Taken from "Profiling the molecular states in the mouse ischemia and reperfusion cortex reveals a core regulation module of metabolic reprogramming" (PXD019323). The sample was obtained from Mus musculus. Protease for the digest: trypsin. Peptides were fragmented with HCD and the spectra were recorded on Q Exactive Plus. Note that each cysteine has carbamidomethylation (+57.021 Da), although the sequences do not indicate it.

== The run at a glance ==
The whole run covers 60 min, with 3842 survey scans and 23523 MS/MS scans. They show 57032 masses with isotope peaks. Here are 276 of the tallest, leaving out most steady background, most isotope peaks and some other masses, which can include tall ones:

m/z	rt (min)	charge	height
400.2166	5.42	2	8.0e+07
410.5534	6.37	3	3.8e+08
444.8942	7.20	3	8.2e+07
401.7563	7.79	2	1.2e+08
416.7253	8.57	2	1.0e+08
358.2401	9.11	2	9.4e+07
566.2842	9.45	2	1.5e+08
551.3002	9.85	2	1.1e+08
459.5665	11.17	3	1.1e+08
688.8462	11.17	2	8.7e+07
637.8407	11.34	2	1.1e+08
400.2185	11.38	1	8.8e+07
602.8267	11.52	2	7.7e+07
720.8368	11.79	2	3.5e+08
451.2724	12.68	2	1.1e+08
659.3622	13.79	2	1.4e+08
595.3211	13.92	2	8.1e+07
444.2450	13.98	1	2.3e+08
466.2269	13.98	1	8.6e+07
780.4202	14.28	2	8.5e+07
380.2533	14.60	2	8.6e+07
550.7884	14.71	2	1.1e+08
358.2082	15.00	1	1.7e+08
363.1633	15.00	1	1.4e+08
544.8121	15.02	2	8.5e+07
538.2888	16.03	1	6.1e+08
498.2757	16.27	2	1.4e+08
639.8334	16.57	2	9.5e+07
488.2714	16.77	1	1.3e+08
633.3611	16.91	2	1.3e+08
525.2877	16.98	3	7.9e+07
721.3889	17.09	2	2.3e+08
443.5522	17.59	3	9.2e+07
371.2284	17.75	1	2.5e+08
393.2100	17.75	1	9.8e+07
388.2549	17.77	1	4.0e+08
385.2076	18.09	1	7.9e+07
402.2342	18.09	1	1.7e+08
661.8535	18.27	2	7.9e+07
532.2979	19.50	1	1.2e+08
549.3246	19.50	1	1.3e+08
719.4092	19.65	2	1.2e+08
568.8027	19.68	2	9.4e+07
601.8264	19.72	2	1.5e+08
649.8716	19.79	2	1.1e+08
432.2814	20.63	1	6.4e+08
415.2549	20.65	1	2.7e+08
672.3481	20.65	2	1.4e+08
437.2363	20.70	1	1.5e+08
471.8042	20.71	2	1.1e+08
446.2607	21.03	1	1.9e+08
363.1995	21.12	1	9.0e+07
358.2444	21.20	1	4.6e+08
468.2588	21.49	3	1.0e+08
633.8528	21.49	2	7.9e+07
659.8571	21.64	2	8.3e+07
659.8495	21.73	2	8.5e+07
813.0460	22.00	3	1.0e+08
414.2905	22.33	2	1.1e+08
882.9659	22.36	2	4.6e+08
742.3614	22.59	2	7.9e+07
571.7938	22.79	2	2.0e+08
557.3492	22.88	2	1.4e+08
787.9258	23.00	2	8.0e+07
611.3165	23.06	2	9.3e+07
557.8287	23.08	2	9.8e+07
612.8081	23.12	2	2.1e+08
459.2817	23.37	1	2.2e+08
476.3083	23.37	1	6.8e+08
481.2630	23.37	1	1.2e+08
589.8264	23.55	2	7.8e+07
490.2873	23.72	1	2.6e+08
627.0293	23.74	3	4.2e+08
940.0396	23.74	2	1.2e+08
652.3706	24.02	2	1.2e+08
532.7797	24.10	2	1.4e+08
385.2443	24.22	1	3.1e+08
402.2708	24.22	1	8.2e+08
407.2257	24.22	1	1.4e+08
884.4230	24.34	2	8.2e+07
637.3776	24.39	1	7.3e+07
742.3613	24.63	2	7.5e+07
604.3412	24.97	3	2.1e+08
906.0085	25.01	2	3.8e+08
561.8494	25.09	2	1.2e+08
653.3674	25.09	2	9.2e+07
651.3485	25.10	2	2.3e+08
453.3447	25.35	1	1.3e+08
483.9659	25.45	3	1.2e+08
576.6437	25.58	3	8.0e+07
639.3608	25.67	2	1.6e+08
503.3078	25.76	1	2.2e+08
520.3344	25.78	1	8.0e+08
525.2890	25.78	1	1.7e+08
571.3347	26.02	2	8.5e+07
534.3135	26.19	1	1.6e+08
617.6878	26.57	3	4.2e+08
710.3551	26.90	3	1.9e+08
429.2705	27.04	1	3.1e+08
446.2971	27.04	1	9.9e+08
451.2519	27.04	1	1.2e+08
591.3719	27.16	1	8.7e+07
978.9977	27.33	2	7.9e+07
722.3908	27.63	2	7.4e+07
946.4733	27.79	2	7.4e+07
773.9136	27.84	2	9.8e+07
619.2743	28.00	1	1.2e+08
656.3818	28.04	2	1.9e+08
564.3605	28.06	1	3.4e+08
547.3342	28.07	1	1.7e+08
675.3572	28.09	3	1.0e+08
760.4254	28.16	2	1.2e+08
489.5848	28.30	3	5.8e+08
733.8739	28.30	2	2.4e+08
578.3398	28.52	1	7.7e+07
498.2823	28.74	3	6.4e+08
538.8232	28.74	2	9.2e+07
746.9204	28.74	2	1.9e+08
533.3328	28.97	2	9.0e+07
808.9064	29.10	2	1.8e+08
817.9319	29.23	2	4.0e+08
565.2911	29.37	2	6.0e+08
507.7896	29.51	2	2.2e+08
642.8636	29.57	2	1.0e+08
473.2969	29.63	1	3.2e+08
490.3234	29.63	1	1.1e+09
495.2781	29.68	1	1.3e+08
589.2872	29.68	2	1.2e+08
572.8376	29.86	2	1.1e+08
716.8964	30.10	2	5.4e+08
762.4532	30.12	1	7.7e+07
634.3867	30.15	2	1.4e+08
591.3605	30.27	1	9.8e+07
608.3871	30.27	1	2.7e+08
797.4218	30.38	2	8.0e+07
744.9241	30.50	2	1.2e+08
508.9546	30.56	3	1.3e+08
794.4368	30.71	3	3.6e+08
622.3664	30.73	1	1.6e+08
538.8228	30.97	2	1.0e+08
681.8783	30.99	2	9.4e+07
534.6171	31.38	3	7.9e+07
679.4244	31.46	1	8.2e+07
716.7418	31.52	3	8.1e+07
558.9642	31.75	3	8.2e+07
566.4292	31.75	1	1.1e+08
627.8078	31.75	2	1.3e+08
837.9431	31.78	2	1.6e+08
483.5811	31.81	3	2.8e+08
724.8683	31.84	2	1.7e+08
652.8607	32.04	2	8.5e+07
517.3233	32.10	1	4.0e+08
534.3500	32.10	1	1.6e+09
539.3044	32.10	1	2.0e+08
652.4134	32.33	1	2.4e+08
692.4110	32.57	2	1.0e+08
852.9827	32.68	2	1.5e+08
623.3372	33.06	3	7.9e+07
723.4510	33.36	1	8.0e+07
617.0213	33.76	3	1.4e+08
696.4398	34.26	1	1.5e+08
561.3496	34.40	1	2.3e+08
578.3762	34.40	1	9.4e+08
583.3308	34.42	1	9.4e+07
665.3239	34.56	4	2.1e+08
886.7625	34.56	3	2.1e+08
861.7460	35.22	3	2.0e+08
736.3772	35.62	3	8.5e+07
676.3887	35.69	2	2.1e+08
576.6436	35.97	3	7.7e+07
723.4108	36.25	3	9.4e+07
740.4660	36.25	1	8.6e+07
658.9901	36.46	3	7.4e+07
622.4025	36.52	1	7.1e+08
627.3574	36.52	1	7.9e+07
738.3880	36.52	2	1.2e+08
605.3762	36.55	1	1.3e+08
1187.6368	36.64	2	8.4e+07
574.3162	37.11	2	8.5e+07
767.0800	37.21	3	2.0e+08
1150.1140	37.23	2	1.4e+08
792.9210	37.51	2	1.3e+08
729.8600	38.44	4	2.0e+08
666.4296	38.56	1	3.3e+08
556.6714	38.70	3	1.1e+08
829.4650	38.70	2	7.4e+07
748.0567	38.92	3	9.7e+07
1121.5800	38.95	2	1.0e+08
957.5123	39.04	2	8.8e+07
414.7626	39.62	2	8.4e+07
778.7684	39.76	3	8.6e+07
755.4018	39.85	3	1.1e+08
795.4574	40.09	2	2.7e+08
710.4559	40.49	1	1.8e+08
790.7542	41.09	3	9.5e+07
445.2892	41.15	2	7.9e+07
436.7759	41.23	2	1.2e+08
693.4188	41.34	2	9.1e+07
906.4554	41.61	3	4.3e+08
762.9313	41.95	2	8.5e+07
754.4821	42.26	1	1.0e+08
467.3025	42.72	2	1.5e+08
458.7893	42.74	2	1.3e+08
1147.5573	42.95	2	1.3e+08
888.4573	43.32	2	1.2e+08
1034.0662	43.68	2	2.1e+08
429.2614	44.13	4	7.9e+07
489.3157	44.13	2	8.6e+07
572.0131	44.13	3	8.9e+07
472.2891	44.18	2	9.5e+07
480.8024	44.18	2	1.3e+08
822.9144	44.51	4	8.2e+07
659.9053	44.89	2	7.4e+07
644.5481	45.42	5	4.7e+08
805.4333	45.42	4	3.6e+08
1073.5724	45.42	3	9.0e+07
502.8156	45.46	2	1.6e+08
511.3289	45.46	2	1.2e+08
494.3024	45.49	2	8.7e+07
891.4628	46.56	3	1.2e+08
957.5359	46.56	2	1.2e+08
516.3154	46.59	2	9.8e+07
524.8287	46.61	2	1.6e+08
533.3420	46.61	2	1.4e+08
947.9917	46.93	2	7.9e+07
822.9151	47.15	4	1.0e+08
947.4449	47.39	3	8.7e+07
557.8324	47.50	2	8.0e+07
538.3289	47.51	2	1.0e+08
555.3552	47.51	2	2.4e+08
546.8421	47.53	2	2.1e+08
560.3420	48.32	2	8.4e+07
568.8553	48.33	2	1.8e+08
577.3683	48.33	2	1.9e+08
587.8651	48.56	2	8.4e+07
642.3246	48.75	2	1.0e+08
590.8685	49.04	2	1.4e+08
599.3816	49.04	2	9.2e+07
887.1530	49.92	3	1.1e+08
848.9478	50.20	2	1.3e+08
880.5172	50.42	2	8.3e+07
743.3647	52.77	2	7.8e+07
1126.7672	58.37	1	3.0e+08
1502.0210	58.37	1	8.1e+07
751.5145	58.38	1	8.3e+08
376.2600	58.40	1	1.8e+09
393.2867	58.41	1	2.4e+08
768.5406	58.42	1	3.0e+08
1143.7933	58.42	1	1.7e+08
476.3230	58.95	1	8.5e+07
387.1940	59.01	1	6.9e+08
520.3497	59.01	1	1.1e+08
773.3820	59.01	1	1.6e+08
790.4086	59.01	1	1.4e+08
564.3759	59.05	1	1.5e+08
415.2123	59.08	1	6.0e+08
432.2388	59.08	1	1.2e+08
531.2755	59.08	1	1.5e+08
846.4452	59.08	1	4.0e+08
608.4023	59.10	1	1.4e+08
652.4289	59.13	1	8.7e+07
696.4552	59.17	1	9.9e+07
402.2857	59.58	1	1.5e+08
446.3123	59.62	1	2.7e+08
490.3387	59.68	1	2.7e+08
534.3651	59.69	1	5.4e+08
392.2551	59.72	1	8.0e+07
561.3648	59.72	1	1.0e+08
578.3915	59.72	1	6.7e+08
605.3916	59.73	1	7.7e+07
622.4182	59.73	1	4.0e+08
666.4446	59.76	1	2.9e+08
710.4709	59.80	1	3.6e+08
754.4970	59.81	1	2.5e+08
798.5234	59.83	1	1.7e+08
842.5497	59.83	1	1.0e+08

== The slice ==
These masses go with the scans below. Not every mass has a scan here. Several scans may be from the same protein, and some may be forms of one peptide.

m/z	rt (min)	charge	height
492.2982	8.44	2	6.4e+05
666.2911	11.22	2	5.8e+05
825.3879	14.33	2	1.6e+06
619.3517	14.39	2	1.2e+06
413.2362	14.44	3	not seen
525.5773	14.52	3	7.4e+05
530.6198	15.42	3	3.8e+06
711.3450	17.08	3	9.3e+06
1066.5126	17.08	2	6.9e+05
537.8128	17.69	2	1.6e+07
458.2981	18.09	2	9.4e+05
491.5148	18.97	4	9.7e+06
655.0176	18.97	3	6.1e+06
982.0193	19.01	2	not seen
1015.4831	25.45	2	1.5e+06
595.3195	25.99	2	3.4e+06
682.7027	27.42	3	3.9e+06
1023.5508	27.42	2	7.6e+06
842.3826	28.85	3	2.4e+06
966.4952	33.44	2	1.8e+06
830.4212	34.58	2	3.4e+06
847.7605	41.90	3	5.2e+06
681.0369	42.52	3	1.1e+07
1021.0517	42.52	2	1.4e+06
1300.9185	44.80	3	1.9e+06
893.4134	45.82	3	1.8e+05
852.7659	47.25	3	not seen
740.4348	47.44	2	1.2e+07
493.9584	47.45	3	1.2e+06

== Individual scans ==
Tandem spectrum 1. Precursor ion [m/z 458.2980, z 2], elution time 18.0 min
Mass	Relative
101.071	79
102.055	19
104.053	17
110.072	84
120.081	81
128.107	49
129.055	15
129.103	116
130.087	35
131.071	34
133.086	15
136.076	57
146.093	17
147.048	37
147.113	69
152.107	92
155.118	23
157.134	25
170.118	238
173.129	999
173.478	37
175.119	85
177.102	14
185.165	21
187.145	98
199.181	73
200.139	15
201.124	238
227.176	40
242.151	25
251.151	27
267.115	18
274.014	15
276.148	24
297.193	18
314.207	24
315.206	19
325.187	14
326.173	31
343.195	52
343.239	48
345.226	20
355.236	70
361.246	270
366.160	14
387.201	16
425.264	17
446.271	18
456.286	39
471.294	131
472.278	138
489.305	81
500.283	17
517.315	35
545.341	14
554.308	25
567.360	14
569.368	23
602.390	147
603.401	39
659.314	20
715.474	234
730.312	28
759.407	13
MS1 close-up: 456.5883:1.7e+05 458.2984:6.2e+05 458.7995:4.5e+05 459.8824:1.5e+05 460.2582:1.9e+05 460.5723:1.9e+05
Assignments: y1 +K at 147.113, y2 +K(hib) at 361.246, y3 +Q at 489.305, y4 +L at 602.390, y5 +L at 715.474, b2 +TV at 201.124, b3 +L at 314.207, y1-H2O at 129.103, y1-NH3 at 130.087, y3-H2O at 471.294, y3-NH3 at 472.278, a2 at 173.129, int LL-CO at 199.181, int LL at 227.176, int LQ at 242.151, int LLQ at 355.236, int LQK(hib) at 456.286, int LLQK(hib) at 569.368, imm Q at 101.071
Matches: {"TVLLQK(hib)K": "90%"}
Protein: SH3 and multiple ankyrin repeat domains protein 1 (Shank1, D3YZU1)

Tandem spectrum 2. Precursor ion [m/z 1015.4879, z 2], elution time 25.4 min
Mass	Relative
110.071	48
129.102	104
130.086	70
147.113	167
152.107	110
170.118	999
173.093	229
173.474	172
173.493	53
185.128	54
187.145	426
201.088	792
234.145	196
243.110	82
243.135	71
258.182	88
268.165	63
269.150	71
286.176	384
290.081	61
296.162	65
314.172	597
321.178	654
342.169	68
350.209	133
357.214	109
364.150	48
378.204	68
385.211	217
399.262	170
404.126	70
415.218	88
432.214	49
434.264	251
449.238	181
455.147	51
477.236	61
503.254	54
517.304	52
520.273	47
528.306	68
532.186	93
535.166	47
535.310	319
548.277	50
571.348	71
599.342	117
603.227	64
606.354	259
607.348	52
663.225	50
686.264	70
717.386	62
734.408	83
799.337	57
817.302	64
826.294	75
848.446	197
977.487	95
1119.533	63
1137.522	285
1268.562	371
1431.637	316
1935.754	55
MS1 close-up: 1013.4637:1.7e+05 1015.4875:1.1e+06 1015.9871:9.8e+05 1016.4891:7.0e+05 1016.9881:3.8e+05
Assignments: y1 +K at 147.113, y2 +S at 234.145, y3 +S at 321.178, y4 +I at 434.264, y5 +T at 535.310, y6 +A at 606.354, y7 +Q at 734.408, y8 +N at 848.446, y9 +E at 977.487, y10 +C at 1137.522, y11 +M at 1268.562, y12 +Y at 1431.637, b2 +AE at 201.088, b3 +L at 314.172, b4 +A at 385.211, b5 +K(hib) at 599.342, y1-H2O at 129.102, y1-NH3 at 130.086, y5-H2O at 517.304, y7-NH3 at 717.386, b3-H2O at 296.162, a2 at 173.093, a3 at 286.176, a4 at 357.214, a5 at 571.348, int LA at 185.128, int NQ at 243.110, int EL at 243.135, int CE at 290.081, int K(hib)Y-CO at 350.209, int K(hib)Y at 378.204, int LAK(hib) at 399.262, int CEN at 404.126, int AK(hib)Y at 449.238, int ELAK(hib) at 528.306, int CENQ at 532.186, int MCEN at 535.166
Matches: {"AELAK(hib)YMCENQATISSK": "90%"}
Protein: Albumin (Alb, P07724)

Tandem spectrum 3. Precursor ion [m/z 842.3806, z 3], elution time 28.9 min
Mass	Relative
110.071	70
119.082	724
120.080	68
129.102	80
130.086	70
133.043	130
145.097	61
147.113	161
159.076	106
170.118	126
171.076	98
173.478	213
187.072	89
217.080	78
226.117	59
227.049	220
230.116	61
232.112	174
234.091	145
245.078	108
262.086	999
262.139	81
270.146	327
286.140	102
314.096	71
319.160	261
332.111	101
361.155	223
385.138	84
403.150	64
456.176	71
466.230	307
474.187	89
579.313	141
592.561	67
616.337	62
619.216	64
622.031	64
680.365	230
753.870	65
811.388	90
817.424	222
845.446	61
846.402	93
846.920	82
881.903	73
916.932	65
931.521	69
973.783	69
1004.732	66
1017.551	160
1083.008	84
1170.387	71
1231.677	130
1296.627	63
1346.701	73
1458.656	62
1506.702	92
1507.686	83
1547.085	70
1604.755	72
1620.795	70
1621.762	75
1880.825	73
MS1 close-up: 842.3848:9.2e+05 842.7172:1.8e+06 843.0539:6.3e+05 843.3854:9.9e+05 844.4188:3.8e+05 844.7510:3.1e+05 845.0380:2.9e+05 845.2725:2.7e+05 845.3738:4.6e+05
Assignments: y1 +K at 147.113, y2 +D at 262.139, y3 +G at 319.160, y4 +F at 466.230, y5 +L at 579.313, y6 +T at 680.365, y7 +H at 817.424, y9 +SL at 1017.551, y10 +K(hib) at 1231.677, y10++ at 616.337, y11 +D at 1346.701, y12 +C at 1506.702, y12++ at 753.870, y13 +N at 1620.795, y14++ +A at 846.402, y19++ at 1083.008, b2 +TC at 262.086, b3 +V at 361.155, y1-H2O at 129.102, y1-NH3 at 130.086, y16-NH3++ at 916.932, a2 at 234.091, int SA at 159.076, int AD at 187.072, int ES at 217.080, int SAA at 230.116, int DE at 245.078, int VAD at 286.140, int DES-H2O at 314.096, int DES at 332.111, int ADES at 403.150, imm H at 110.071, imm F at 120.080, imm C(cam) at 133.043
Matches: {"TCVADESAANCDK(hib)SLHTLFGDK": "90%"}
Protein: Albumin (Alb, P07724)

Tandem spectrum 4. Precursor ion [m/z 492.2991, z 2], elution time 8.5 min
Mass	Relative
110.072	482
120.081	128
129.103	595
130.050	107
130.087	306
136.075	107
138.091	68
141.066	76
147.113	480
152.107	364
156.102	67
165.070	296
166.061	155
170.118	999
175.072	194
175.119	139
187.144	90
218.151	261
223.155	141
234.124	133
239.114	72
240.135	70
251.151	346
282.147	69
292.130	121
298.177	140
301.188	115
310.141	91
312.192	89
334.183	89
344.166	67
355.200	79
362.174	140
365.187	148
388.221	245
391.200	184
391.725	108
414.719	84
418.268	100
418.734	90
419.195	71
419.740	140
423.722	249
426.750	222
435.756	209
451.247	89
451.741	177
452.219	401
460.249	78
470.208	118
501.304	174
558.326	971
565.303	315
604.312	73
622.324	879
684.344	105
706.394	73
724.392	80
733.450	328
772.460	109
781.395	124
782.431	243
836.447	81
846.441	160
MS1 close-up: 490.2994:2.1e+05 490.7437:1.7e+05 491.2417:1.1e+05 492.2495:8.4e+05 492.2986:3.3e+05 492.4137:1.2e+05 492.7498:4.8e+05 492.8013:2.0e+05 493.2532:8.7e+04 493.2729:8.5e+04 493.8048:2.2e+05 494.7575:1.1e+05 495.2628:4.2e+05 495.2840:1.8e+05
Assignments: y1 +K at 147.113, y4 +TGL at 418.268, y6 +TK(hib) at 733.450, y7++ +H at 435.756, b2 +LH at 251.151, b6 at 724.392, y1-H2O at 129.103, y1-NH3 at 130.087, y7-H2O++ at 426.750, b3-H2O at 334.183, b6-H2O at 706.394, a2 at 223.155, imm H at 110.072
Matches: {"LHTK(hib)TGLK": "90%"}
Protein: SH3 and multiple ankyrin repeat domains protein 1 (Shank1, D3YZU1)

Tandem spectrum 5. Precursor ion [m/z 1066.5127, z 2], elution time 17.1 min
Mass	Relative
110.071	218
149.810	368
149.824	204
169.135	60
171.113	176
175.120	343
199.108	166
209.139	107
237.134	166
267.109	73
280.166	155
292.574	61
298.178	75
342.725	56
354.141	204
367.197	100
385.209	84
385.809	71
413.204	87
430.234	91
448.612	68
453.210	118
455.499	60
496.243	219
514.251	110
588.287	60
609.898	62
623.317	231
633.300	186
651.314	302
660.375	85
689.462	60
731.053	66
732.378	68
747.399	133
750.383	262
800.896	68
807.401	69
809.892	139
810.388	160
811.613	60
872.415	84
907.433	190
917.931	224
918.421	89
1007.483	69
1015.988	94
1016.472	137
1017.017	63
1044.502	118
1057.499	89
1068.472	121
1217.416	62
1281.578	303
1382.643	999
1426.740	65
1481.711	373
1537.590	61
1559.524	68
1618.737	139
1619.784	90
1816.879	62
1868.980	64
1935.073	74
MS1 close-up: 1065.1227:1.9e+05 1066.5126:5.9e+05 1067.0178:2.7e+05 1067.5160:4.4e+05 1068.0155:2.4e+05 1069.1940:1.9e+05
Assignments: y1 +R at 175.120, y6 at 660.375, y7 +S at 747.399, y8 +C at 907.433, y10 +K(hib)C at 1281.578, y11 +T at 1382.643, y12 +V at 1481.711, y13++ +H at 809.892, y15++ +SE at 917.931, y17++ +PV at 1015.988, b2 +TP at 199.108, b3 +V at 298.178, b4 +S at 385.209, b5 +E at 514.251, b6 +H at 651.314, b7 +V at 750.383, y13-H2O++ at 800.896, y17-NH3++ at 1007.483, b3-H2O at 280.166, b4-H2O at 367.197, b5-H2O at 496.243, b6-H2O at 633.300, b7-H2O at 732.378, a2 at 171.113, a6 at 623.317, precursor-H2O++ at 1057.499, int HV-CO at 209.139, int HV at 237.134, int EH at 267.109, int SEH at 354.141, int PVSE at 413.204, int VSEH at 453.210, imm H at 110.071, y13++ M+1 at 810.388
Matches: {"TPVSEHVTK(hib)CCSGSLVER": "90%"}
Protein: Albumin (Alb, P07724)

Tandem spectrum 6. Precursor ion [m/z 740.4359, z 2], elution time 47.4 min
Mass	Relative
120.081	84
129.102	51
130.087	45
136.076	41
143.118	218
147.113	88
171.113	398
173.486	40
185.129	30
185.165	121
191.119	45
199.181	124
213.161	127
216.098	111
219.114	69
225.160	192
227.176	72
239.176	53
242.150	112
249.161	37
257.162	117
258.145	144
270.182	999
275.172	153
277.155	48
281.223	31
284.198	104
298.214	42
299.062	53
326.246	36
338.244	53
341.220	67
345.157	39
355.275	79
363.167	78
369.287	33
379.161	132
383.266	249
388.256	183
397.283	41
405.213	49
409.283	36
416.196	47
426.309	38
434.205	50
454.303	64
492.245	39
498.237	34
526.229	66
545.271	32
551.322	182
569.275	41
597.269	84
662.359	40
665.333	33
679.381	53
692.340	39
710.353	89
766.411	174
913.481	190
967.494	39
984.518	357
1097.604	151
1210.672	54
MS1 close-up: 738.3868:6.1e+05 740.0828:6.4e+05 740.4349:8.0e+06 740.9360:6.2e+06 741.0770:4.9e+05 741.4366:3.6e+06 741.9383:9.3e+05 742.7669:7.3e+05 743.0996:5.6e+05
Assignments: y1 +K at 147.113, y2 +Q at 275.172, y3 +L at 388.256, y4 +Y at 551.322, y5 +Q at 679.381, y6 +S at 766.411, y7 +F at 913.481, y8 +A at 984.518, y9 +I at 1097.604, b2 +GL at 171.113, b3 +V at 270.182, b4 +L at 383.266, y1-H2O at 129.102, y1-NH3 at 130.087, y2-H2O at 257.162, y2-NH3 at 258.145, y5-NH3 at 662.359, y8-NH3 at 967.494, a2 at 143.118, int IA at 185.129, int LV-CO at 185.165, int AF-CO at 191.119, int LI-CO at 199.181, int LV at 213.161, int SQ at 216.098, int AF at 219.114, int LI at 227.176, int LQ at 242.150, int YL-CO at 249.161, int YL at 277.155, int LIA at 298.214, int LVL at 326.246, int FSQ-H2O at 345.157, int FSQ at 363.167, int SQY at 379.161, int VLIA at 397.283, int QYL at 405.213, int AFSQ at 434.205, int SQYL at 492.245, int FSQY at 526.229, imm F at 120.081, imm Y at 136.076
Matches: {"GLVLIAFSQYLQK": "99%"}
Protein: Albumin (Alb, P07724)

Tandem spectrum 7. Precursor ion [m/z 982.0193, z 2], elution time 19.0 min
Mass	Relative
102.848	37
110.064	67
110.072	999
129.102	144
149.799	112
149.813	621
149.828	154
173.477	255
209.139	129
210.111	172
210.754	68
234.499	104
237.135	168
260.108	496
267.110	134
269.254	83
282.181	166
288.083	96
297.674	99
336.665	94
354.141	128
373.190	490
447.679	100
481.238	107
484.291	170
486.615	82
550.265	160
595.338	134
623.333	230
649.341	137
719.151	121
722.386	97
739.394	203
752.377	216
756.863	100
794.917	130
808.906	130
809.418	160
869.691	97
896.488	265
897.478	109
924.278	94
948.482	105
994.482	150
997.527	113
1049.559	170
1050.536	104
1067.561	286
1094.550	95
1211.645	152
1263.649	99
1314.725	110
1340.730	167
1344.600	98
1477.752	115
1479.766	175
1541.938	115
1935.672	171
Assignments: y4 at 484.291, y8 at 896.488, y9 +T at 997.527, y10 +K(hib) at 1211.645, y11 +E at 1340.730, y12 +H at 1477.752, y12++ at 739.394, b2 +VC at 260.108, b3 +L at 373.190, b5 +LH at 623.333, b6 +E at 752.377, b8 +K(hib)T at 1067.561, b12 at 1479.766, b13++ +H at 808.906, y1-H2O at 129.102, b7-H2O at 948.482, b8-H2O at 1049.559, b8-NH3 at 1050.536, a5 at 595.338, int HV-CO at 209.139, int HV at 237.135, int HE at 267.110, int SEH at 354.141, int PVSEH at 550.265, imm H at 110.072
Matches: {"VCLLHEK(hib)TPVSEHVTK": "90%"}
Protein: Albumin (Alb, P07724)

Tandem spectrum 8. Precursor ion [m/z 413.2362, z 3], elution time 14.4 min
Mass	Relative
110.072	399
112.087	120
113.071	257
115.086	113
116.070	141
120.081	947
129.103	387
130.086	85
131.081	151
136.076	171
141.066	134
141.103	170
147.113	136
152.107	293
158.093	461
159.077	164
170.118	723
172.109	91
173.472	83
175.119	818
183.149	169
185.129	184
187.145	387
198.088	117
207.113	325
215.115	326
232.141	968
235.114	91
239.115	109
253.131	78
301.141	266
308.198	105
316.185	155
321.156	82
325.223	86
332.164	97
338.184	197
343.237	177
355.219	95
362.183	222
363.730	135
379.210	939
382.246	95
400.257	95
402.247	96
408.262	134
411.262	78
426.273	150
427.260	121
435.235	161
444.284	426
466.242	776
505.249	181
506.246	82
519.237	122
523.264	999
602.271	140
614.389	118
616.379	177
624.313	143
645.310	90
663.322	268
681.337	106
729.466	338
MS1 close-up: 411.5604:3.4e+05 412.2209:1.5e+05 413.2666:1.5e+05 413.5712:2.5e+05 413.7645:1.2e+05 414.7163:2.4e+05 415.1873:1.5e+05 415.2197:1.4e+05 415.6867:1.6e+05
Assignments: y1 +R at 175.119, y2 +G at 232.141, y3 +F at 379.210, y4 +S at 466.242, y5 +G at 523.264, y6 +T at 624.313, y7 +G at 681.337, b2 +KK(hib) at 343.237, b3 +T at 444.284, b5 +LG at 614.389, y1-NH3 at 158.093, y2-NH3 at 215.115, y3-NH3 at 362.183, y5-H2O at 505.249, y5-H2O++ at 253.131, y7-H2O at 663.322, y7-H2O++ at 332.164, b2-H2O at 325.223, b3-H2O at 426.273, b3-NH3 at 427.260, int GT-CO at 131.081, int GT-H2O at 141.066, int GT at 159.077, int K(hib)T at 316.185, imm R-NH3 at 112.087, imm F at 120.081
Matches: {"KK(hib)TLGTGSFGR": "85%", "something else": "15%"}
Protein: cAMP-dependent protein kinase catalytic subunit beta (Prkacb, P68181)

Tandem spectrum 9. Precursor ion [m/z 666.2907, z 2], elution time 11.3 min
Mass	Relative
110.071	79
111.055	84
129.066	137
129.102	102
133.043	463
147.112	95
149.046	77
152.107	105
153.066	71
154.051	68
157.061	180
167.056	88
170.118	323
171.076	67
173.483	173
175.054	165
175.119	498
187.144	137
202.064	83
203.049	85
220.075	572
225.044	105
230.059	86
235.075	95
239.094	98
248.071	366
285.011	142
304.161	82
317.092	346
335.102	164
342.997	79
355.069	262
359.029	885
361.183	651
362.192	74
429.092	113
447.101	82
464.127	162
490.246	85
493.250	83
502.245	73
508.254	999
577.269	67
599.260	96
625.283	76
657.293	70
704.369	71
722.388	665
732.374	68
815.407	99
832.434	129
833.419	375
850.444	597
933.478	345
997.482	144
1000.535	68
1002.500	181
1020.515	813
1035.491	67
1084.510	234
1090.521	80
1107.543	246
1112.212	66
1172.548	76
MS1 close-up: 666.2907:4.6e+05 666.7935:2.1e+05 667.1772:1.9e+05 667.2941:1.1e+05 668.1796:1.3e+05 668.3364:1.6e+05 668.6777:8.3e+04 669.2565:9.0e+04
Assignments: y1 +R at 175.119, y2 +E at 304.161, y3 +G at 361.183, y4 +F at 508.254, y5 +K(hib) at 722.388, y6 +Q at 850.444, y7 +M(ox) at 997.482, y8 +S at 1084.510, b2 +CS at 248.071, b3 +S at 335.102, y4-H2O at 490.246, y5-H2O at 704.369, y6-H2O at 832.434, y6-NH3 at 833.419, y7-CH4SO at 933.478, y8-CH4SO at 1020.515, y9-CH4SO at 1107.543, y9-H2O++ at 577.269, b2-H2O at 230.059, b3-H2O at 317.092, b4-H2O at 464.127, a1 at 133.043, a2 at 220.075, precursor-H2O++ at 657.293, int SM(ox) at 235.075
Matches: {"CSSM(ox)QK(hib)FGER": "90%"}
Protein: Albumin (Alb, P07724)

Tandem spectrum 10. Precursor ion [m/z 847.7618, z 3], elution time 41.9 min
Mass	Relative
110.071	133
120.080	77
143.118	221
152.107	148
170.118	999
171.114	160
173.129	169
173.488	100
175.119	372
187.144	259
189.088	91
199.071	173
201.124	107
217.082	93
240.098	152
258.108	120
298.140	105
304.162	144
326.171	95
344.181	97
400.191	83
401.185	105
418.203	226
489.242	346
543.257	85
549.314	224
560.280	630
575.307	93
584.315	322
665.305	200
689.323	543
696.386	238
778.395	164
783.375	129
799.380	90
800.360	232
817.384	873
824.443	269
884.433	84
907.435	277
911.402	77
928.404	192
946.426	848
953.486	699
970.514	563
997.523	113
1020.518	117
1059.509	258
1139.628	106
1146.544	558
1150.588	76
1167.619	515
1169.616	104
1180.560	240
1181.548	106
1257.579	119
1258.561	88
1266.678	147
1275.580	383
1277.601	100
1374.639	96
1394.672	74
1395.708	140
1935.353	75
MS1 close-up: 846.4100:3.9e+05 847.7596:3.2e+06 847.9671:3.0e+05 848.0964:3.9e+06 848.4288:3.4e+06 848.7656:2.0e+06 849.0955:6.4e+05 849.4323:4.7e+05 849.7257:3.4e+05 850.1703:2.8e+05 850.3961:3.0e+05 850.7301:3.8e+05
Assignments: y1 +R at 175.119, y2 +E at 304.162, y3 +N at 418.203, y4 +A at 489.242, y5 +A at 560.280, y6 +E at 689.323, y7 +Q at 817.384, y8 +E at 946.426, y9 +L at 1059.509, y10 +S at 1146.544, y11 +E at 1275.580, y12 +V at 1374.639, b2 +AV at 171.114, b5 +IQH at 549.314, b6 +F at 696.386, b7 +Q at 824.443, b8 +E at 953.486, b9 +K(hib) at 1167.619, b9++ at 584.315, b10 +V at 1266.678, y3-H2O at 400.191, y3-NH3 at 401.185, y5-NH3 at 543.257, y7-H2O at 799.380, y7-NH3 at 800.360, y8-H2O at 928.404, y11-H2O at 1257.579, y11-NH3 at 1258.561, b9-NH3 at 1150.588, b9-H2O++ at 575.307, a2 at 143.118, a9 at 1139.628, int SL-CO at 173.129, int ES-CO at 189.088, int ES-H2O at 199.071, int SL at 201.124, int ES at 217.082, int QE-H2O at 240.098, int QE at 258.108, int EK(hib)-H2O at 326.171, int EK(hib) at 344.181, imm H at 110.071, imm F at 120.080
Matches: {"AVIQHFQEK(hib)VESLEQEAANER": "90%"}
Protein: Amyloid-beta precursor protein (App, P12023)

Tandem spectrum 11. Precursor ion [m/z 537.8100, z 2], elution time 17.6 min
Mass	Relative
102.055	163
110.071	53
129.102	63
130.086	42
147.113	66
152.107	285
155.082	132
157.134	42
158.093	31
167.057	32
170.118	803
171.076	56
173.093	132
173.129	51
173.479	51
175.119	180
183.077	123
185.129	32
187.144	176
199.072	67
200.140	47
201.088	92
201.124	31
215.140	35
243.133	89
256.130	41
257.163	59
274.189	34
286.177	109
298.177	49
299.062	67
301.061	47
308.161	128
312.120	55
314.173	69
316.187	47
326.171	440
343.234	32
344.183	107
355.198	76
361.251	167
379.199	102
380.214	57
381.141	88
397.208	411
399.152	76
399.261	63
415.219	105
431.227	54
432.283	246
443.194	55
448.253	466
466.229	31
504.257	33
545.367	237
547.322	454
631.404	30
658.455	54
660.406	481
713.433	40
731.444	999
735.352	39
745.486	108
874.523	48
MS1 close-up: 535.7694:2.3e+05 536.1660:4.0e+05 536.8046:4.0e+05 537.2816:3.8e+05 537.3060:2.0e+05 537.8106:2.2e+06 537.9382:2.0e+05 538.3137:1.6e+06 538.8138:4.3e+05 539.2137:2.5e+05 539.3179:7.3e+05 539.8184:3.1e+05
Assignments: y1 +R at 175.119, y2 +V at 274.189, y4 +SS at 448.253, y5 +V at 547.322, y6 +L at 660.406, y7 +A at 731.444, b2 +EK(hib) at 344.183, b3 +A at 415.219, y1-NH3 at 158.093, y2-NH3 at 257.163, y4-NH3 at 431.227, y7-H2O at 713.433, b2-H2O at 326.171, b3-H2O at 397.208, a1 at 102.055, a2 at 316.187, int AL-CO at 157.134, int AL at 185.129, int K(hib)A at 286.177, int K(hib)AL at 399.261
Matches: {"EK(hib)ALVSSVR": "90%"}
Protein: Albumin (Alb, P07724)

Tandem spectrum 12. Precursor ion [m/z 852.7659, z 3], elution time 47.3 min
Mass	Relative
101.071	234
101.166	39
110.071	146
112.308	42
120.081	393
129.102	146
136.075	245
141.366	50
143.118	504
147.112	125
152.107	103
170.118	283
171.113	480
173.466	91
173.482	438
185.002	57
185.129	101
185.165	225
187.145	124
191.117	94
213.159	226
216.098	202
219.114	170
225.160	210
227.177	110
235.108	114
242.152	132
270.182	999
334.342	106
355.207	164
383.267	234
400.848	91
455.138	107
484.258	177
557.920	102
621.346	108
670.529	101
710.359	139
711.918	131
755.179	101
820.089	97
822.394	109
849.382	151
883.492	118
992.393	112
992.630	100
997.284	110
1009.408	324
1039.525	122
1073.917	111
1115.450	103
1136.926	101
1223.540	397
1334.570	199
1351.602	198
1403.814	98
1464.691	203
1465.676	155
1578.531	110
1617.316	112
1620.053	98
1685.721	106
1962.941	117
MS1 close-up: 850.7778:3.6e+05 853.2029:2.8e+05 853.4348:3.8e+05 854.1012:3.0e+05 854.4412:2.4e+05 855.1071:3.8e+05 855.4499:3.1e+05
Compared with scan 6, the neutral mass is about 1076.42 Da heavier. Shared peaks include scan 6's b2, b3, b4 and y1. Moved by the same mass: that scan's y2 to 1351.602 (y10 here), y3 to 1464.691 (y11 here).
Assignments: y1 +K at 147.112, y3 +HA at 355.207, y4 +E at 484.258, y7 +SYD at 849.382, y8 +C at 1009.408, y9 +K(hib) at 1223.540, y10 +Q at 1351.602, y11 +L at 1464.691, b2 +GL at 171.113, b3 +V at 270.182, b4 +L at 383.267, y1-H2O at 129.102, y8-NH3 at 992.393, y10-NH3 at 1334.570, a2 at 143.118, int IA at 185.129, int LV-CO at 185.165, int AF-CO at 191.117, int LV at 213.159, int SQ at 216.098, int AF at 219.114, int LI at 227.177, int FS at 235.108, int LQ at 242.152, imm Q at 101.071, imm H at 110.071, imm F at 120.081, imm Y at 136.075
Matches: {"GLVLIAFSQYLQK(hib)CSYDEHAK": "90%"}
Protein: Albumin (Alb, P07724)

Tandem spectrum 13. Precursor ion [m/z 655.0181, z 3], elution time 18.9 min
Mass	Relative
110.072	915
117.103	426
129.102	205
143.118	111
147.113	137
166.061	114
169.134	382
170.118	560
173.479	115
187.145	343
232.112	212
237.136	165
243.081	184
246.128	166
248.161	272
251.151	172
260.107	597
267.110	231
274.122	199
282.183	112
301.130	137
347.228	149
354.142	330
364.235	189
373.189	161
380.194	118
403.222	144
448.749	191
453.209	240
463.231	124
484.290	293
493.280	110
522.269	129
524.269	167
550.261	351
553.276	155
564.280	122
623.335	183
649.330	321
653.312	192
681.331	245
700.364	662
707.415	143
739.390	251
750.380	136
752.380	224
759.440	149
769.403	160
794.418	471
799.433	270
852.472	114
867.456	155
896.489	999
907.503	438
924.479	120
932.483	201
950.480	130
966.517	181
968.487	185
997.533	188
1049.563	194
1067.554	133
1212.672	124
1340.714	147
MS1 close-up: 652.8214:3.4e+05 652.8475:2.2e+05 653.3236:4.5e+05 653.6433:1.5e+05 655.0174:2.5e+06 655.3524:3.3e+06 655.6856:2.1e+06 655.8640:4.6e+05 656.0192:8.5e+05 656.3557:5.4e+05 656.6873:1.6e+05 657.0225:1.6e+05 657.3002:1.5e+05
Same neutral mass as scan 7, at another charge and at about the same time. The peaks in common include scan 7's b5, b6, b8, y4, y8, y9, y11 and y12++.
Assignments: y1 +K at 147.113, y2 +T at 248.161, y3 +V at 347.228, y4 +H at 484.290, y6 +SE at 700.364, y7 +V at 799.433, y8 +P at 896.489, y8++ at 448.749, y9 +T at 997.533, y11 +EK(hib) at 1340.714, y12++ +H at 739.390, y14++ +LL at 852.472, y15++ +C at 932.483, b2 +VC at 260.107, b3 +L at 373.189, b5 +LH at 623.335, b6 +E at 752.380, b7 +K(hib) at 966.517, b8 +T at 1067.554, y1-H2O at 129.102, b8-H2O at 1049.563, a2 at 232.112, int HV at 237.136, int CL-CO at 246.128, int LH at 251.151, int HE at 267.110, int CL at 274.122, int SEH at 354.142, int LLH at 364.235, int LHE at 380.194, int VSEH at 453.209, int LLHE at 493.280, int CLLH at 524.269, int PVSEH at 550.261, int PVSEHV at 649.330, imm H at 110.072
Matches: {"VCLLHEK(hib)TPVSEHVTK": "90%"}
Protein: Albumin (Alb, P07724)

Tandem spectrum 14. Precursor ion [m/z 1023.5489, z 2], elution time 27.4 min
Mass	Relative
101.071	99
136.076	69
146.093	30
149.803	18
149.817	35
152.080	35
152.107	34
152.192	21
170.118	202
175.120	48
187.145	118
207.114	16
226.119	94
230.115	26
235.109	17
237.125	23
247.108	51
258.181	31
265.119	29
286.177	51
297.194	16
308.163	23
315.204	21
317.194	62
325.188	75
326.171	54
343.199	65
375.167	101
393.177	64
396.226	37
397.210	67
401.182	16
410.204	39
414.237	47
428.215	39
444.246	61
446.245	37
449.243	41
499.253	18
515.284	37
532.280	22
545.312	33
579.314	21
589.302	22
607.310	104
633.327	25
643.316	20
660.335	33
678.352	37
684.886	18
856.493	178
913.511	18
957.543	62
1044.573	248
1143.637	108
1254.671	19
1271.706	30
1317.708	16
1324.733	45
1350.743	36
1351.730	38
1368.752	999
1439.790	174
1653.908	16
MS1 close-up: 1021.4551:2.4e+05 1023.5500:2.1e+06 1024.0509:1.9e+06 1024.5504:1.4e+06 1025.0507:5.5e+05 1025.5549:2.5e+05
Assignments: y1 +R at 175.120, y3 +AA at 317.194, y4 +E at 446.245, y5 +V at 545.312, y8 +PTL at 856.493, y9 +T at 957.543, y10 +S at 1044.573, y11 +V at 1143.637, y12 +Q at 1271.706, y13 +P at 1368.752, y13++ at 684.886, y14 +A at 1439.790, y15 +K(hib) at 1653.908, b2 +YT at 265.119, b3 +Q at 393.177, b4 +K(hib) at 607.310, b5 +A at 678.352, y12-NH3 at 1254.671, y13-H2O at 1350.743, y13-NH3 at 1351.730, b2-H2O at 247.108, b3-H2O at 375.167, b4-H2O at 589.302, b5-H2O at 660.335, a2 at 237.125, a4 at 579.314, int PQ at 226.119, int TQ at 230.115, int K(hib)A-CO at 258.181, int K(hib)A at 286.177, int QK(hib)-CO at 315.204, int PQV at 325.188, int QK(hib) at 343.199, int APQV at 396.226, int QK(hib)A at 414.237, int TQK(hib) at 444.246, int TQK(hib)A at 515.284, imm Q at 101.071, imm Y at 136.076
Matches: {"YTQK(hib)APQVSTPTLVEAAR": "90%"}
Protein: Albumin (Alb, P07724)

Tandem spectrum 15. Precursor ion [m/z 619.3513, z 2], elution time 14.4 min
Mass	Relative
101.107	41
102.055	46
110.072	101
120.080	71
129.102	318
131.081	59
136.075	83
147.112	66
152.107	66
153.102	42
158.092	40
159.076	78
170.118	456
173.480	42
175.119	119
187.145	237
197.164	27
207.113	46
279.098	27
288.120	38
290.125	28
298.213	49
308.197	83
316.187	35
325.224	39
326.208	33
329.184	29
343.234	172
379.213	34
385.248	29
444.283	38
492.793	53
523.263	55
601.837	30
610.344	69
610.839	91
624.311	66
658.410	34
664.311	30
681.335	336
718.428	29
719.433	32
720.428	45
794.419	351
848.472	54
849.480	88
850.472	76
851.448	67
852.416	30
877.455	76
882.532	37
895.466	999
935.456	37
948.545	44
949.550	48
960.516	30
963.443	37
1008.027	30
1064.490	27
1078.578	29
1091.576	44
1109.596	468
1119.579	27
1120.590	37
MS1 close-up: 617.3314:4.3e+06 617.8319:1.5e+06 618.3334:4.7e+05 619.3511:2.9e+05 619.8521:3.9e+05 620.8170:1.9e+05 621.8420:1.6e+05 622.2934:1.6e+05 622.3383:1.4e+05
Same neutral mass as scan 8, in a different charge state and at about the same time. The peaks in common include scan 8's b2, b3, y1, y3, y5, y6 and y7.
Assignments: y1 +R at 175.119, y3 +FG at 379.213, y5 +GS at 523.263, y6 +T at 624.311, y7 +G at 681.335, y8 +L at 794.419, y9 +T at 895.466, y10 +K(hib) at 1109.596, b2 +KK(hib) at 343.234, b3 +T at 444.283, y1-NH3 at 158.092, y7-NH3 at 664.311, y9-H2O at 877.455, b2-H2O at 325.224, b2-NH3 at 326.208, a1 at 101.107, precursor-H2O++ at 610.344, precursor-NH3++ at 610.839, int GT-CO at 131.081, int GT at 159.076, int K(hib)T at 316.187, int LGTG at 329.184, imm F at 120.080
Matches: {"KK(hib)TLGTGSFGR": "90%"}
Protein: cAMP-dependent protein kinase catalytic subunit beta (Prkacb, P68181)

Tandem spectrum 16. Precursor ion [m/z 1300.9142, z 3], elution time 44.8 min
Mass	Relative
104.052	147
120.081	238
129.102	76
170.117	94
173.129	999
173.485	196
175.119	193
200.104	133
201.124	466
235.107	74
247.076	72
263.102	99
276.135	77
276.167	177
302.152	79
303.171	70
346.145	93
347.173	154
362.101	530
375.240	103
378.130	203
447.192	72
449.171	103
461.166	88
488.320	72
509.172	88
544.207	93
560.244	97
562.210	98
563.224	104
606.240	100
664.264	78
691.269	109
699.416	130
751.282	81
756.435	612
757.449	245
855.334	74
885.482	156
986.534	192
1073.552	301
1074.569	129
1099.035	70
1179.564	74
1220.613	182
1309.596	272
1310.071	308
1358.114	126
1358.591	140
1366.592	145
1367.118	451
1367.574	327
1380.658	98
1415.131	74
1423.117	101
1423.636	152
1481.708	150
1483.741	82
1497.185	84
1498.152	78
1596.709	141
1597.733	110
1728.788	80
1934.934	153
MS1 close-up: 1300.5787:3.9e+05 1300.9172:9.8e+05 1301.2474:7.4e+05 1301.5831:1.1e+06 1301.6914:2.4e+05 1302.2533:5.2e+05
Assignments: y1 +R at 175.119, y2 +T at 276.167, y3 +V at 375.240, y4 +L at 488.320, y6 +PN at 699.416, y7 +G at 756.435, y8 +E at 885.482, y9 +T at 986.534, y10 +S at 1073.552, y11 +F at 1220.613, y12 +C at 1380.658, y13 +T at 1481.708, y14 +D at 1596.709, y23++ at 1366.592, b2 +TV at 201.124, b4 +MD at 447.192, b5 +D at 562.210, y23-NH3++ at 1358.114, b5-H2O at 544.207, b6-H2O at 691.269, b12-NH3 at 1367.574, a2 at 173.129, int AQ at 200.104, int FS at 235.107, int MD at 247.076, int DF at 263.102, int QF at 276.135, int VMD at 346.145, int FAQ at 347.173, int MDD at 362.101, int DDF at 378.130, int DDFA at 449.171, int MDDF at 509.172, imm M at 104.052, imm F at 120.081
Matches: {"TVMDDFAQFLDTCCKAADK(hib)DTCFSTEGPNLVTR isolated at M+1": "45%", "TVMDDFAQFLDTCCK(hib)AADKDTCFSTEGPNLVTR isolated at M+1": "20%", "TVMDDFAQ(deam)FLDTCCK(hib)AADKDTCFSTEGPNLVTR": "5%", "something else": "30%"}
Protein: Albumin (Alb, P07724), if the peptide is right

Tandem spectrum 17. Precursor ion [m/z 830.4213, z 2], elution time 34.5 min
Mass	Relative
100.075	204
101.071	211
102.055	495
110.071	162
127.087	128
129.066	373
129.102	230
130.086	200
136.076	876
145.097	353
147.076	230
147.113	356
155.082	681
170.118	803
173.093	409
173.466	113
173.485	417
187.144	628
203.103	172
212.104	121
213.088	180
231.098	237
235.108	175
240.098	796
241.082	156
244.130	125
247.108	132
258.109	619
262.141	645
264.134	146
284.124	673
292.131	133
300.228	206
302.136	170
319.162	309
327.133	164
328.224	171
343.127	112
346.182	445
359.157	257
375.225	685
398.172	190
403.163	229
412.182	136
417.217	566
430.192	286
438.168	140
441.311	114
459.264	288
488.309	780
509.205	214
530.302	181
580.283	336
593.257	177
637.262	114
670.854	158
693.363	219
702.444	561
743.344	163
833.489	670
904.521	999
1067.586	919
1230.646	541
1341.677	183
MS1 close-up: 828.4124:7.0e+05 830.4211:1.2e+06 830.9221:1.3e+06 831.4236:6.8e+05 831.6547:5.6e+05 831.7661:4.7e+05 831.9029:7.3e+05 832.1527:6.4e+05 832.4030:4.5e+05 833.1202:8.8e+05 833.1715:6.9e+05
Assignments: y1 +K at 147.113, y2 +D at 262.141, y3 +L at 375.225, y4 +I at 488.309, y5 +K(hib) at 702.444, y6 +M at 833.489, y7 +A at 904.521, y8 +Y at 1067.586, y9 +Y at 1230.646, b2 +AT at 173.093, b3 +E at 302.136, b4 +Q at 430.192, b5 +Y at 593.257, y1-H2O at 129.102, y1-NH3 at 130.086, y2-H2O at 244.130, y10-NH3 at 1341.677, y10-H2O++ at 670.854, b2-H2O at 155.082, b3-H2O at 284.124, b4-H2O at 412.182, a2 at 145.097, int TE-CO at 203.103, int TE-H2O at 213.088, int TE at 231.098, int YA at 235.108, int EQ-H2O at 240.098, int EQ at 258.109, int QY-CO at 264.134, int QY at 292.131, int K(hib)I-CO at 300.228, int YY at 327.133, int K(hib)I at 328.224, int MK(hib) at 346.182, int TEQ at 359.157, int YYA at 398.172, int AMK(hib) at 417.217, int K(hib)IL at 441.311, int MK(hib)I at 459.264, int AMK(hib)I at 530.302, int YAMK(hib) at 580.283, imm Q at 101.071, imm E at 102.055, imm Y at 136.076
Matches: {"ATEQYYAMK(hib)ILDK": "90%"}
Protein: cAMP-dependent protein kinase catalytic subunit beta (Prkacb, P68181)

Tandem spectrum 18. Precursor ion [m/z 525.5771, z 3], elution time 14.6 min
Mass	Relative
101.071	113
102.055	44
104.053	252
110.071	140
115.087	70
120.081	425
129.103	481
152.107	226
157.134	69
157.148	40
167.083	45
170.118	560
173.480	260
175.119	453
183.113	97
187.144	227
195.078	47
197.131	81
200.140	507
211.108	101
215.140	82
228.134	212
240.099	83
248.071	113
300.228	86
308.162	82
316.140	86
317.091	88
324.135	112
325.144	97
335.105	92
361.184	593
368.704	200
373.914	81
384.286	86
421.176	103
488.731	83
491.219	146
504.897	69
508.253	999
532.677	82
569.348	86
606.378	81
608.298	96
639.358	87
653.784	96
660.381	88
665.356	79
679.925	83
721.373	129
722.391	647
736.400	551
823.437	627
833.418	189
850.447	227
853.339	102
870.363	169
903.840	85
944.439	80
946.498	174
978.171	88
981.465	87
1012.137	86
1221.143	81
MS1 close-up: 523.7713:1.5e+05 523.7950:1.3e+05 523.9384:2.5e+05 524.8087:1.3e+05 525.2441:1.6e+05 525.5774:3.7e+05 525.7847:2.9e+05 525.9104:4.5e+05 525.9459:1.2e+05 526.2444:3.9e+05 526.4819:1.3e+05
Relative to scan 9, the neutral mass is about 243.14 Da heavier. Recurring here: scan 9's y1, y3, y4, y5 and y6.
Assignments: y1 +R at 175.119, y3 +GE at 361.184, y4 +F at 508.253, y5 +K(hib) at 722.391, y6 +Q at 850.447, b7 at 853.339, y6-NH3 at 833.418, int CSS-H2O at 317.091, int CSS at 335.105, imm Q at 101.071, imm E at 102.055, imm M at 104.053, imm F at 120.081
Matches: {"MKCSSMQK(hib)FGER": "90%"}
Protein: Albumin (Alb, P07724)

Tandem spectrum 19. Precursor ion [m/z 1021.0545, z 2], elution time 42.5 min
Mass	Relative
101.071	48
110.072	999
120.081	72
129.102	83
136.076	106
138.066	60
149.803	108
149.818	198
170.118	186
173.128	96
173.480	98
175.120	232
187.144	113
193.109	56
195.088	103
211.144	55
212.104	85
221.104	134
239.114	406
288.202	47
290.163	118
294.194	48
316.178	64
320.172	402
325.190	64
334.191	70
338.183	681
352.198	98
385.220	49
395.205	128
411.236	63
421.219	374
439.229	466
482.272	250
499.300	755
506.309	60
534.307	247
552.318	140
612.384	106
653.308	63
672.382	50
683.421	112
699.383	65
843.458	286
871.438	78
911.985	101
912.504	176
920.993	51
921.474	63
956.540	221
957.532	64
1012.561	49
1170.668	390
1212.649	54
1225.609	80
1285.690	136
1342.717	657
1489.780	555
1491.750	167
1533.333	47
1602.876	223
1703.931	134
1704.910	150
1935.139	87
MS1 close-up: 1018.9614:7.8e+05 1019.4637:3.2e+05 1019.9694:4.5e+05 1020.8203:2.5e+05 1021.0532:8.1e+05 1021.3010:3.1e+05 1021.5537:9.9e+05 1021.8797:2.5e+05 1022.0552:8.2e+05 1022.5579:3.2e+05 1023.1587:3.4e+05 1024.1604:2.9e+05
Assignments: y1 +R at 175.120, y2 +L at 288.202, y4 +PN at 499.300, y5 +I at 612.384, y6 +A at 683.421, y7 +C at 843.458, y8 +L at 956.540, y9 +K(hib) at 1170.668, y10 +D at 1285.690, y11 +G at 1342.717, y12 +F at 1489.780, y13 +L at 1602.876, y14 +T at 1703.931, y15++ +H at 920.993, b3 +SLH at 338.183, b4 +T at 439.229, b5 +L at 552.318, b6 +F at 699.383, b8 +GD at 871.438, y3-NH3 at 385.220, y4-NH3 at 482.272, y15-H2O++ at 911.985, b3-H2O at 320.172, b4-H2O at 421.219, b5-H2O at 534.307, a2 at 173.128, a4 at 411.236, int IP at 211.144, int PN at 212.104, int HT-H2O at 221.104, int HT at 239.114, int IPN at 325.190, int LHT-H2O at 334.191, int LHT at 352.198, imm H at 110.072, imm F at 120.081
Matches: {"SLHTLFGDK(hib)LCAIPNLR": "90%"}
Protein: Albumin (Alb, P07724)

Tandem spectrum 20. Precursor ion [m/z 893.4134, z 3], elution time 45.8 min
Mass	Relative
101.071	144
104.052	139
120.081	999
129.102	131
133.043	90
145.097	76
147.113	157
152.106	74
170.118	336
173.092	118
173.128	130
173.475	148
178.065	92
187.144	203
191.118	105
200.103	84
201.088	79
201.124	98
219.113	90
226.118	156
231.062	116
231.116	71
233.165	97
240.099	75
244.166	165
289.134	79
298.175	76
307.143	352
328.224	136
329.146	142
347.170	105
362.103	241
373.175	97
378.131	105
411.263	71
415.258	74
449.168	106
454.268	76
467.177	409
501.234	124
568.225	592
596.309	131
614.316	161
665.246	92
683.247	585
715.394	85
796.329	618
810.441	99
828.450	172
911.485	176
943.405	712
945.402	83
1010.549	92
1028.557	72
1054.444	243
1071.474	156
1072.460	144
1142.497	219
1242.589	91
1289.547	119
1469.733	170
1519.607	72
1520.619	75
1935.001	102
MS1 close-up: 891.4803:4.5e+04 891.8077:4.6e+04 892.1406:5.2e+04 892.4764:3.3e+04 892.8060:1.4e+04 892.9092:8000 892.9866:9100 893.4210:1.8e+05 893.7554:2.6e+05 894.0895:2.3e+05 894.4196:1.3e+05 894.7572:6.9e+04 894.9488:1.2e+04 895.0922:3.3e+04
Assignments: y1 +K at 147.113, y2 +C at 307.143, y3 +C at 467.177, y4 +T at 568.225, y5 +D at 683.247, y6 +L at 796.329, y7 +F at 943.405, y8 +Q at 1071.474, y9 +A at 1142.497, y10 +F at 1289.547, y12 +DD at 1519.607, b2 +AT at 173.092, b4 +AE at 373.175, b5 +Q at 501.234, b6 +L at 614.316, b7 +K(hib) at 828.450, b9 +TV at 1028.557, y1-H2O at 129.102, y2-H2O at 289.134, y3-H2O at 449.168, y5-H2O at 665.246, y8-NH3 at 1054.444, b3-H2O at 226.118, b6-H2O at 596.309, b7-H2O at 810.441, b8-H2O at 911.485, b9-H2O at 1010.549, a2 at 145.097, int TV-CO at 173.128, int FA-CO at 191.118, int AQ at 200.103, int AE at 201.088, int TV at 201.124, int FA at 219.113, int DD at 231.062, int VM at 231.116, int LK(hib) at 328.224, int AEQ at 329.146, int FAQ at 347.170, int MDD at 362.103, int DDF at 378.131, int K(hib)TV at 415.258, imm Q at 101.071, imm M at 104.052, imm F at 120.081, imm C(cam) at 133.043, y12 M+1 at 1520.619
Matches: {"ATAEQLK(hib)TVMDDFAQFLDTCCK": "90%"}
Protein: Albumin (Alb, P07724)

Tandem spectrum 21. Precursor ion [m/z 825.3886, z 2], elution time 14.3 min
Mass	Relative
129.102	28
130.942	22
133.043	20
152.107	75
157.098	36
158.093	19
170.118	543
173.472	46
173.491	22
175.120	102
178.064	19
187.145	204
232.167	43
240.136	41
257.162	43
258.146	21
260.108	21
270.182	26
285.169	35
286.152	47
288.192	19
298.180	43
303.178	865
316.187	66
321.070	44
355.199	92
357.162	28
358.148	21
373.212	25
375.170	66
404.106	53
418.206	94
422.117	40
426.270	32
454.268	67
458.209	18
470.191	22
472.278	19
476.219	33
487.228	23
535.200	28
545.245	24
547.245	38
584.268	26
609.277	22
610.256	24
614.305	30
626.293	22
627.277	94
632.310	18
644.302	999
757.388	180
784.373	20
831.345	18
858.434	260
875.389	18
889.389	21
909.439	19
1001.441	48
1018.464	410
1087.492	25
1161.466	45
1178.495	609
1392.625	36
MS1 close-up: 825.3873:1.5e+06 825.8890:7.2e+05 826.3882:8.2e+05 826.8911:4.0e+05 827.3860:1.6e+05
Assignments: y1 +R at 175.120, y2 +Q at 303.178, y3 +D at 418.206, y4 +E at 547.245, y5 +P at 644.302, y6 +L at 757.388, y7 +T at 858.434, y8 +C at 1018.464, y9 +C at 1178.495, y10 +K(hib) at 1392.625, b2 +VG at 157.098, b3 +T at 258.146, b4 +K(hib) at 472.278, b5 +C at 632.310, y1-NH3 at 158.093, y2-H2O at 285.169, y2-NH3 at 286.152, y5-H2O at 626.293, y5-NH3 at 627.277, y8-NH3 at 1001.441, y9-NH3 at 1161.466, b3-H2O at 240.136, b4-H2O at 454.268, b5-H2O at 614.305, a2 at 129.102, int TK(hib)-CO at 288.192, int TK(hib)-H2O at 298.180, int TK(hib) at 316.187, int CC at 321.070, int GTK(hib)-H2O at 355.199, int GTK(hib) at 373.212, int K(hib)C at 375.170, int CCT-H2O at 404.106, int CCT at 422.117, int TK(hib)C-H2O at 458.209, int PEDQ at 470.191, int TK(hib)C at 476.219, int K(hib)CC at 535.200, imm C(cam) at 133.043
Matches: {"VGTK(hib)CCTLPEDQR": "90%"}
Protein: Albumin (Alb, P07724)

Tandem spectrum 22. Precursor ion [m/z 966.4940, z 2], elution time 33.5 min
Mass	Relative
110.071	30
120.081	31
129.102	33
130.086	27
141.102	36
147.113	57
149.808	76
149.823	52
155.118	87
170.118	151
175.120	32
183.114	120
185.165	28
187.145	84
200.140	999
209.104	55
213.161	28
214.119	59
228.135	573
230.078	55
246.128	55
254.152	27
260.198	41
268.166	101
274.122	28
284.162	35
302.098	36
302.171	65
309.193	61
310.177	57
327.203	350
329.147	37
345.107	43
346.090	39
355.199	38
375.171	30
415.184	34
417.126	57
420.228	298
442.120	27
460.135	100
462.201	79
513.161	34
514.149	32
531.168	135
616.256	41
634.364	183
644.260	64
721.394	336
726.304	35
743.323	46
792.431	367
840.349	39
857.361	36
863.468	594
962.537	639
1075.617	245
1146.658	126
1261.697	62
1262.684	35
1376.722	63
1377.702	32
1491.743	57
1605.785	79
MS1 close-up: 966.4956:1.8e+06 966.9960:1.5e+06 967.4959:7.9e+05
Assignments: y1 +K at 147.113, y2 +L at 260.198, y3 +C at 420.228, y4 +K(hib) at 634.364, y5 +S at 721.394, y6 +A at 792.431, y7 +A at 863.468, y8 +V at 962.537, y9 +I at 1075.617, y10 +A at 1146.658, y11 +D at 1261.697, y12 +D at 1376.722, y13 +D at 1491.743, y14 +N at 1605.785, b2 +NL at 228.135, b3 +V at 327.203, b8 at 857.361, y1-H2O at 129.102, y1-NH3 at 130.086, b3-H2O at 309.193, b3-NH3 at 310.177, a2 at 200.140, int LV-CO at 185.165, int LV at 213.161, int VN at 214.119, int ND at 230.078, int CL-CO at 246.128, int CL at 274.122, int SK(hib)-H2O at 284.162, int DDA at 302.098, int SK(hib) at 302.171, int VND at 329.147, int NDD at 345.107, int DDD at 346.090, int K(hib)C at 375.171, int DDAI at 415.184, int DDDA at 417.126, int NDDD at 460.135, int SK(hib)C at 462.201
Matches: {"NLVNDDDAIVAASK(hib)CLK": "90%"}
Protein: Ubiquitin-protein ligase E3A (Ube3a, O08759)

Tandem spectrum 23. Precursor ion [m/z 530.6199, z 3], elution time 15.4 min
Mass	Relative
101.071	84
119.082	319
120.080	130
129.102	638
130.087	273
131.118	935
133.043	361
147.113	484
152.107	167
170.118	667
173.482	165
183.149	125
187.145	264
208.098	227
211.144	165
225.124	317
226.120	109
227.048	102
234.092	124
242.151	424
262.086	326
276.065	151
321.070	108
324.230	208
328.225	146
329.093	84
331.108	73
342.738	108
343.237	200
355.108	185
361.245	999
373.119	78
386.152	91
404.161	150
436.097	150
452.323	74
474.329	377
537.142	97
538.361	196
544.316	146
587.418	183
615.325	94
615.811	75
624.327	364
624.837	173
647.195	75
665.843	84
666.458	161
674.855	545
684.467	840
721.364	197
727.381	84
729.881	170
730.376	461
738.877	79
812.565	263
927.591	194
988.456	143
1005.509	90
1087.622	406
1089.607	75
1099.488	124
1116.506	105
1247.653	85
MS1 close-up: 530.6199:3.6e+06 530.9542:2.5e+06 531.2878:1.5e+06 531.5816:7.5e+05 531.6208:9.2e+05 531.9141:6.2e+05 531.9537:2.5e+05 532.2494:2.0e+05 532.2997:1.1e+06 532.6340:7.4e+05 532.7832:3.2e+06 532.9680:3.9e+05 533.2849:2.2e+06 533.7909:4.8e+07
Assignments: y1 +K at 147.113, y2 +K(hib) at 361.245, y3 +L at 474.329, y4 +L at 587.418, y5 +P at 684.467, y5++ at 342.738, y6 +K at 812.565, y7 +D at 927.591, y8 +C at 1087.622, y8++ at 544.316, y9 +C at 1247.653, y9++ at 624.327, y10++ +T at 674.855, y11++ +Q at 738.877, b2 +LQ at 242.151, y1-H2O at 129.102, y1-NH3 at 130.087, y2-H2O at 343.237, y9-H2O++ at 615.325, y9-NH3++ at 615.811, y10-H2O++ at 665.843, y11-H2O++ at 729.881, y11-NH3++ at 730.376, b2-NH3 at 225.124, b9-NH3 at 1099.488, int PL-CO at 183.149, int PL at 211.144, int TC-CO at 234.092, int TC at 262.086, int CD at 276.065, int CC at 321.070, int PLL at 324.230, int LK(hib) at 328.225, int CDK at 404.161, int CCD at 436.097, int KPLL at 452.323, int TCCD at 537.142, int PLLK(hib) at 538.361, imm Q at 101.071, imm C(cam) at 133.043
Matches: {"LQTCCDKPLLK(hib)K": "90%"}
Protein: Albumin (Alb, P07724)

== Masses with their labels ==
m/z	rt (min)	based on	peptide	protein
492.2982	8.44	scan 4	LHTK(hib)TGLK	Shank1
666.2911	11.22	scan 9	CSSM(ox)QK(hib)FGER	Alb
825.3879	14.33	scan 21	VGTK(hib)CCTLPEDQR	Alb
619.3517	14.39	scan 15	KK(hib)TLGTGSFGR	Prkacb
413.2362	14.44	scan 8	KK(hib)TLGTGSFGR	Prkacb
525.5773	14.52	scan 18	MKCSSMQK(hib)FGER	Alb
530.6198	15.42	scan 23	LQTCCDKPLLK(hib)K	Alb
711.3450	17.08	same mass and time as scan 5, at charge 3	TPVSEHVTK(hib)CCSGSLVER	Alb
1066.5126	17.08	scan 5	TPVSEHVTK(hib)CCSGSLVER	Alb
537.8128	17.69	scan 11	EK(hib)ALVSSVR	Alb
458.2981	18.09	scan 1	TVLLQK(hib)K	Shank1
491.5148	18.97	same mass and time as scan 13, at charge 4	VCLLHEK(hib)TPVSEHVTK	Alb
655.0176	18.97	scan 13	VCLLHEK(hib)TPVSEHVTK	Alb
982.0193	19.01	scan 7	VCLLHEK(hib)TPVSEHVTK	Alb
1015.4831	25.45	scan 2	AELAK(hib)YMCENQATISSK	Alb
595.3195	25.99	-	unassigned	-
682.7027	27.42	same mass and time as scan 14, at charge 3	YTQK(hib)APQVSTPTLVEAAR	Alb
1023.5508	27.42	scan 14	YTQK(hib)APQVSTPTLVEAAR	Alb
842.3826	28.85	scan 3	TCVADESAANCDK(hib)SLHTLFGDK	Alb
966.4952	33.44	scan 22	NLVNDDDAIVAASK(hib)CLK	Ube3a
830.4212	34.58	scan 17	ATEQYYAMK(hib)ILDK	Prkacb
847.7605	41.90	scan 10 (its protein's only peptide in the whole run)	AVIQHFQEK(hib)VESLEQEAANER	App (rests on one peptide)
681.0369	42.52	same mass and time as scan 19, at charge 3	SLHTLFGDK(hib)LCAIPNLR	Alb
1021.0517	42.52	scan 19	SLHTLFGDK(hib)LCAIPNLR	Alb
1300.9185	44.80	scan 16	TVMDDFAQFLDTCCKAADK(hib)DTCFSTEGPNLVTR isolated at M+1 (only a guess)	Alb, if the peptide is right
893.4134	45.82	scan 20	ATAEQLK(hib)TVMDDFAQFLDTCCK	Alb
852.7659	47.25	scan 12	GLVLIAFSQYLQK(hib)CSYDEHAK	Alb
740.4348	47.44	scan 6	GLVLIAFSQYLQK	Alb
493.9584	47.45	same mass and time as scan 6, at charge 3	GLVLIAFSQYLQK	Alb

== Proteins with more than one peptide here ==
- Scans 1 and 4: 2 peptides of SH3 and multiple ankyrin repeat domains protein 1 (Shank1, D3YZU1). These scans cover residues 174-181 and 663-669 of its 2167 residues.
- Scans 2, 3, 5, 6, 7, 9, 11, 12, 13, 14, 18, 19, 20, 21 and 23: 14 peptides of Albumin (Alb, P07724). These scans cover residues 45-65, 76-105, 211-219, 222-233, 282-310, 435-452, 457-469, 484-508 and 563-584 of its 608 residues. Scan 16 may belong here too.
- Scans 8, 15 and 17: 2 peptides of cAMP-dependent protein kinase catalytic subunit beta (Prkacb, P68181). These scans cover residues 47-57 and 65-77 of its 351 residues.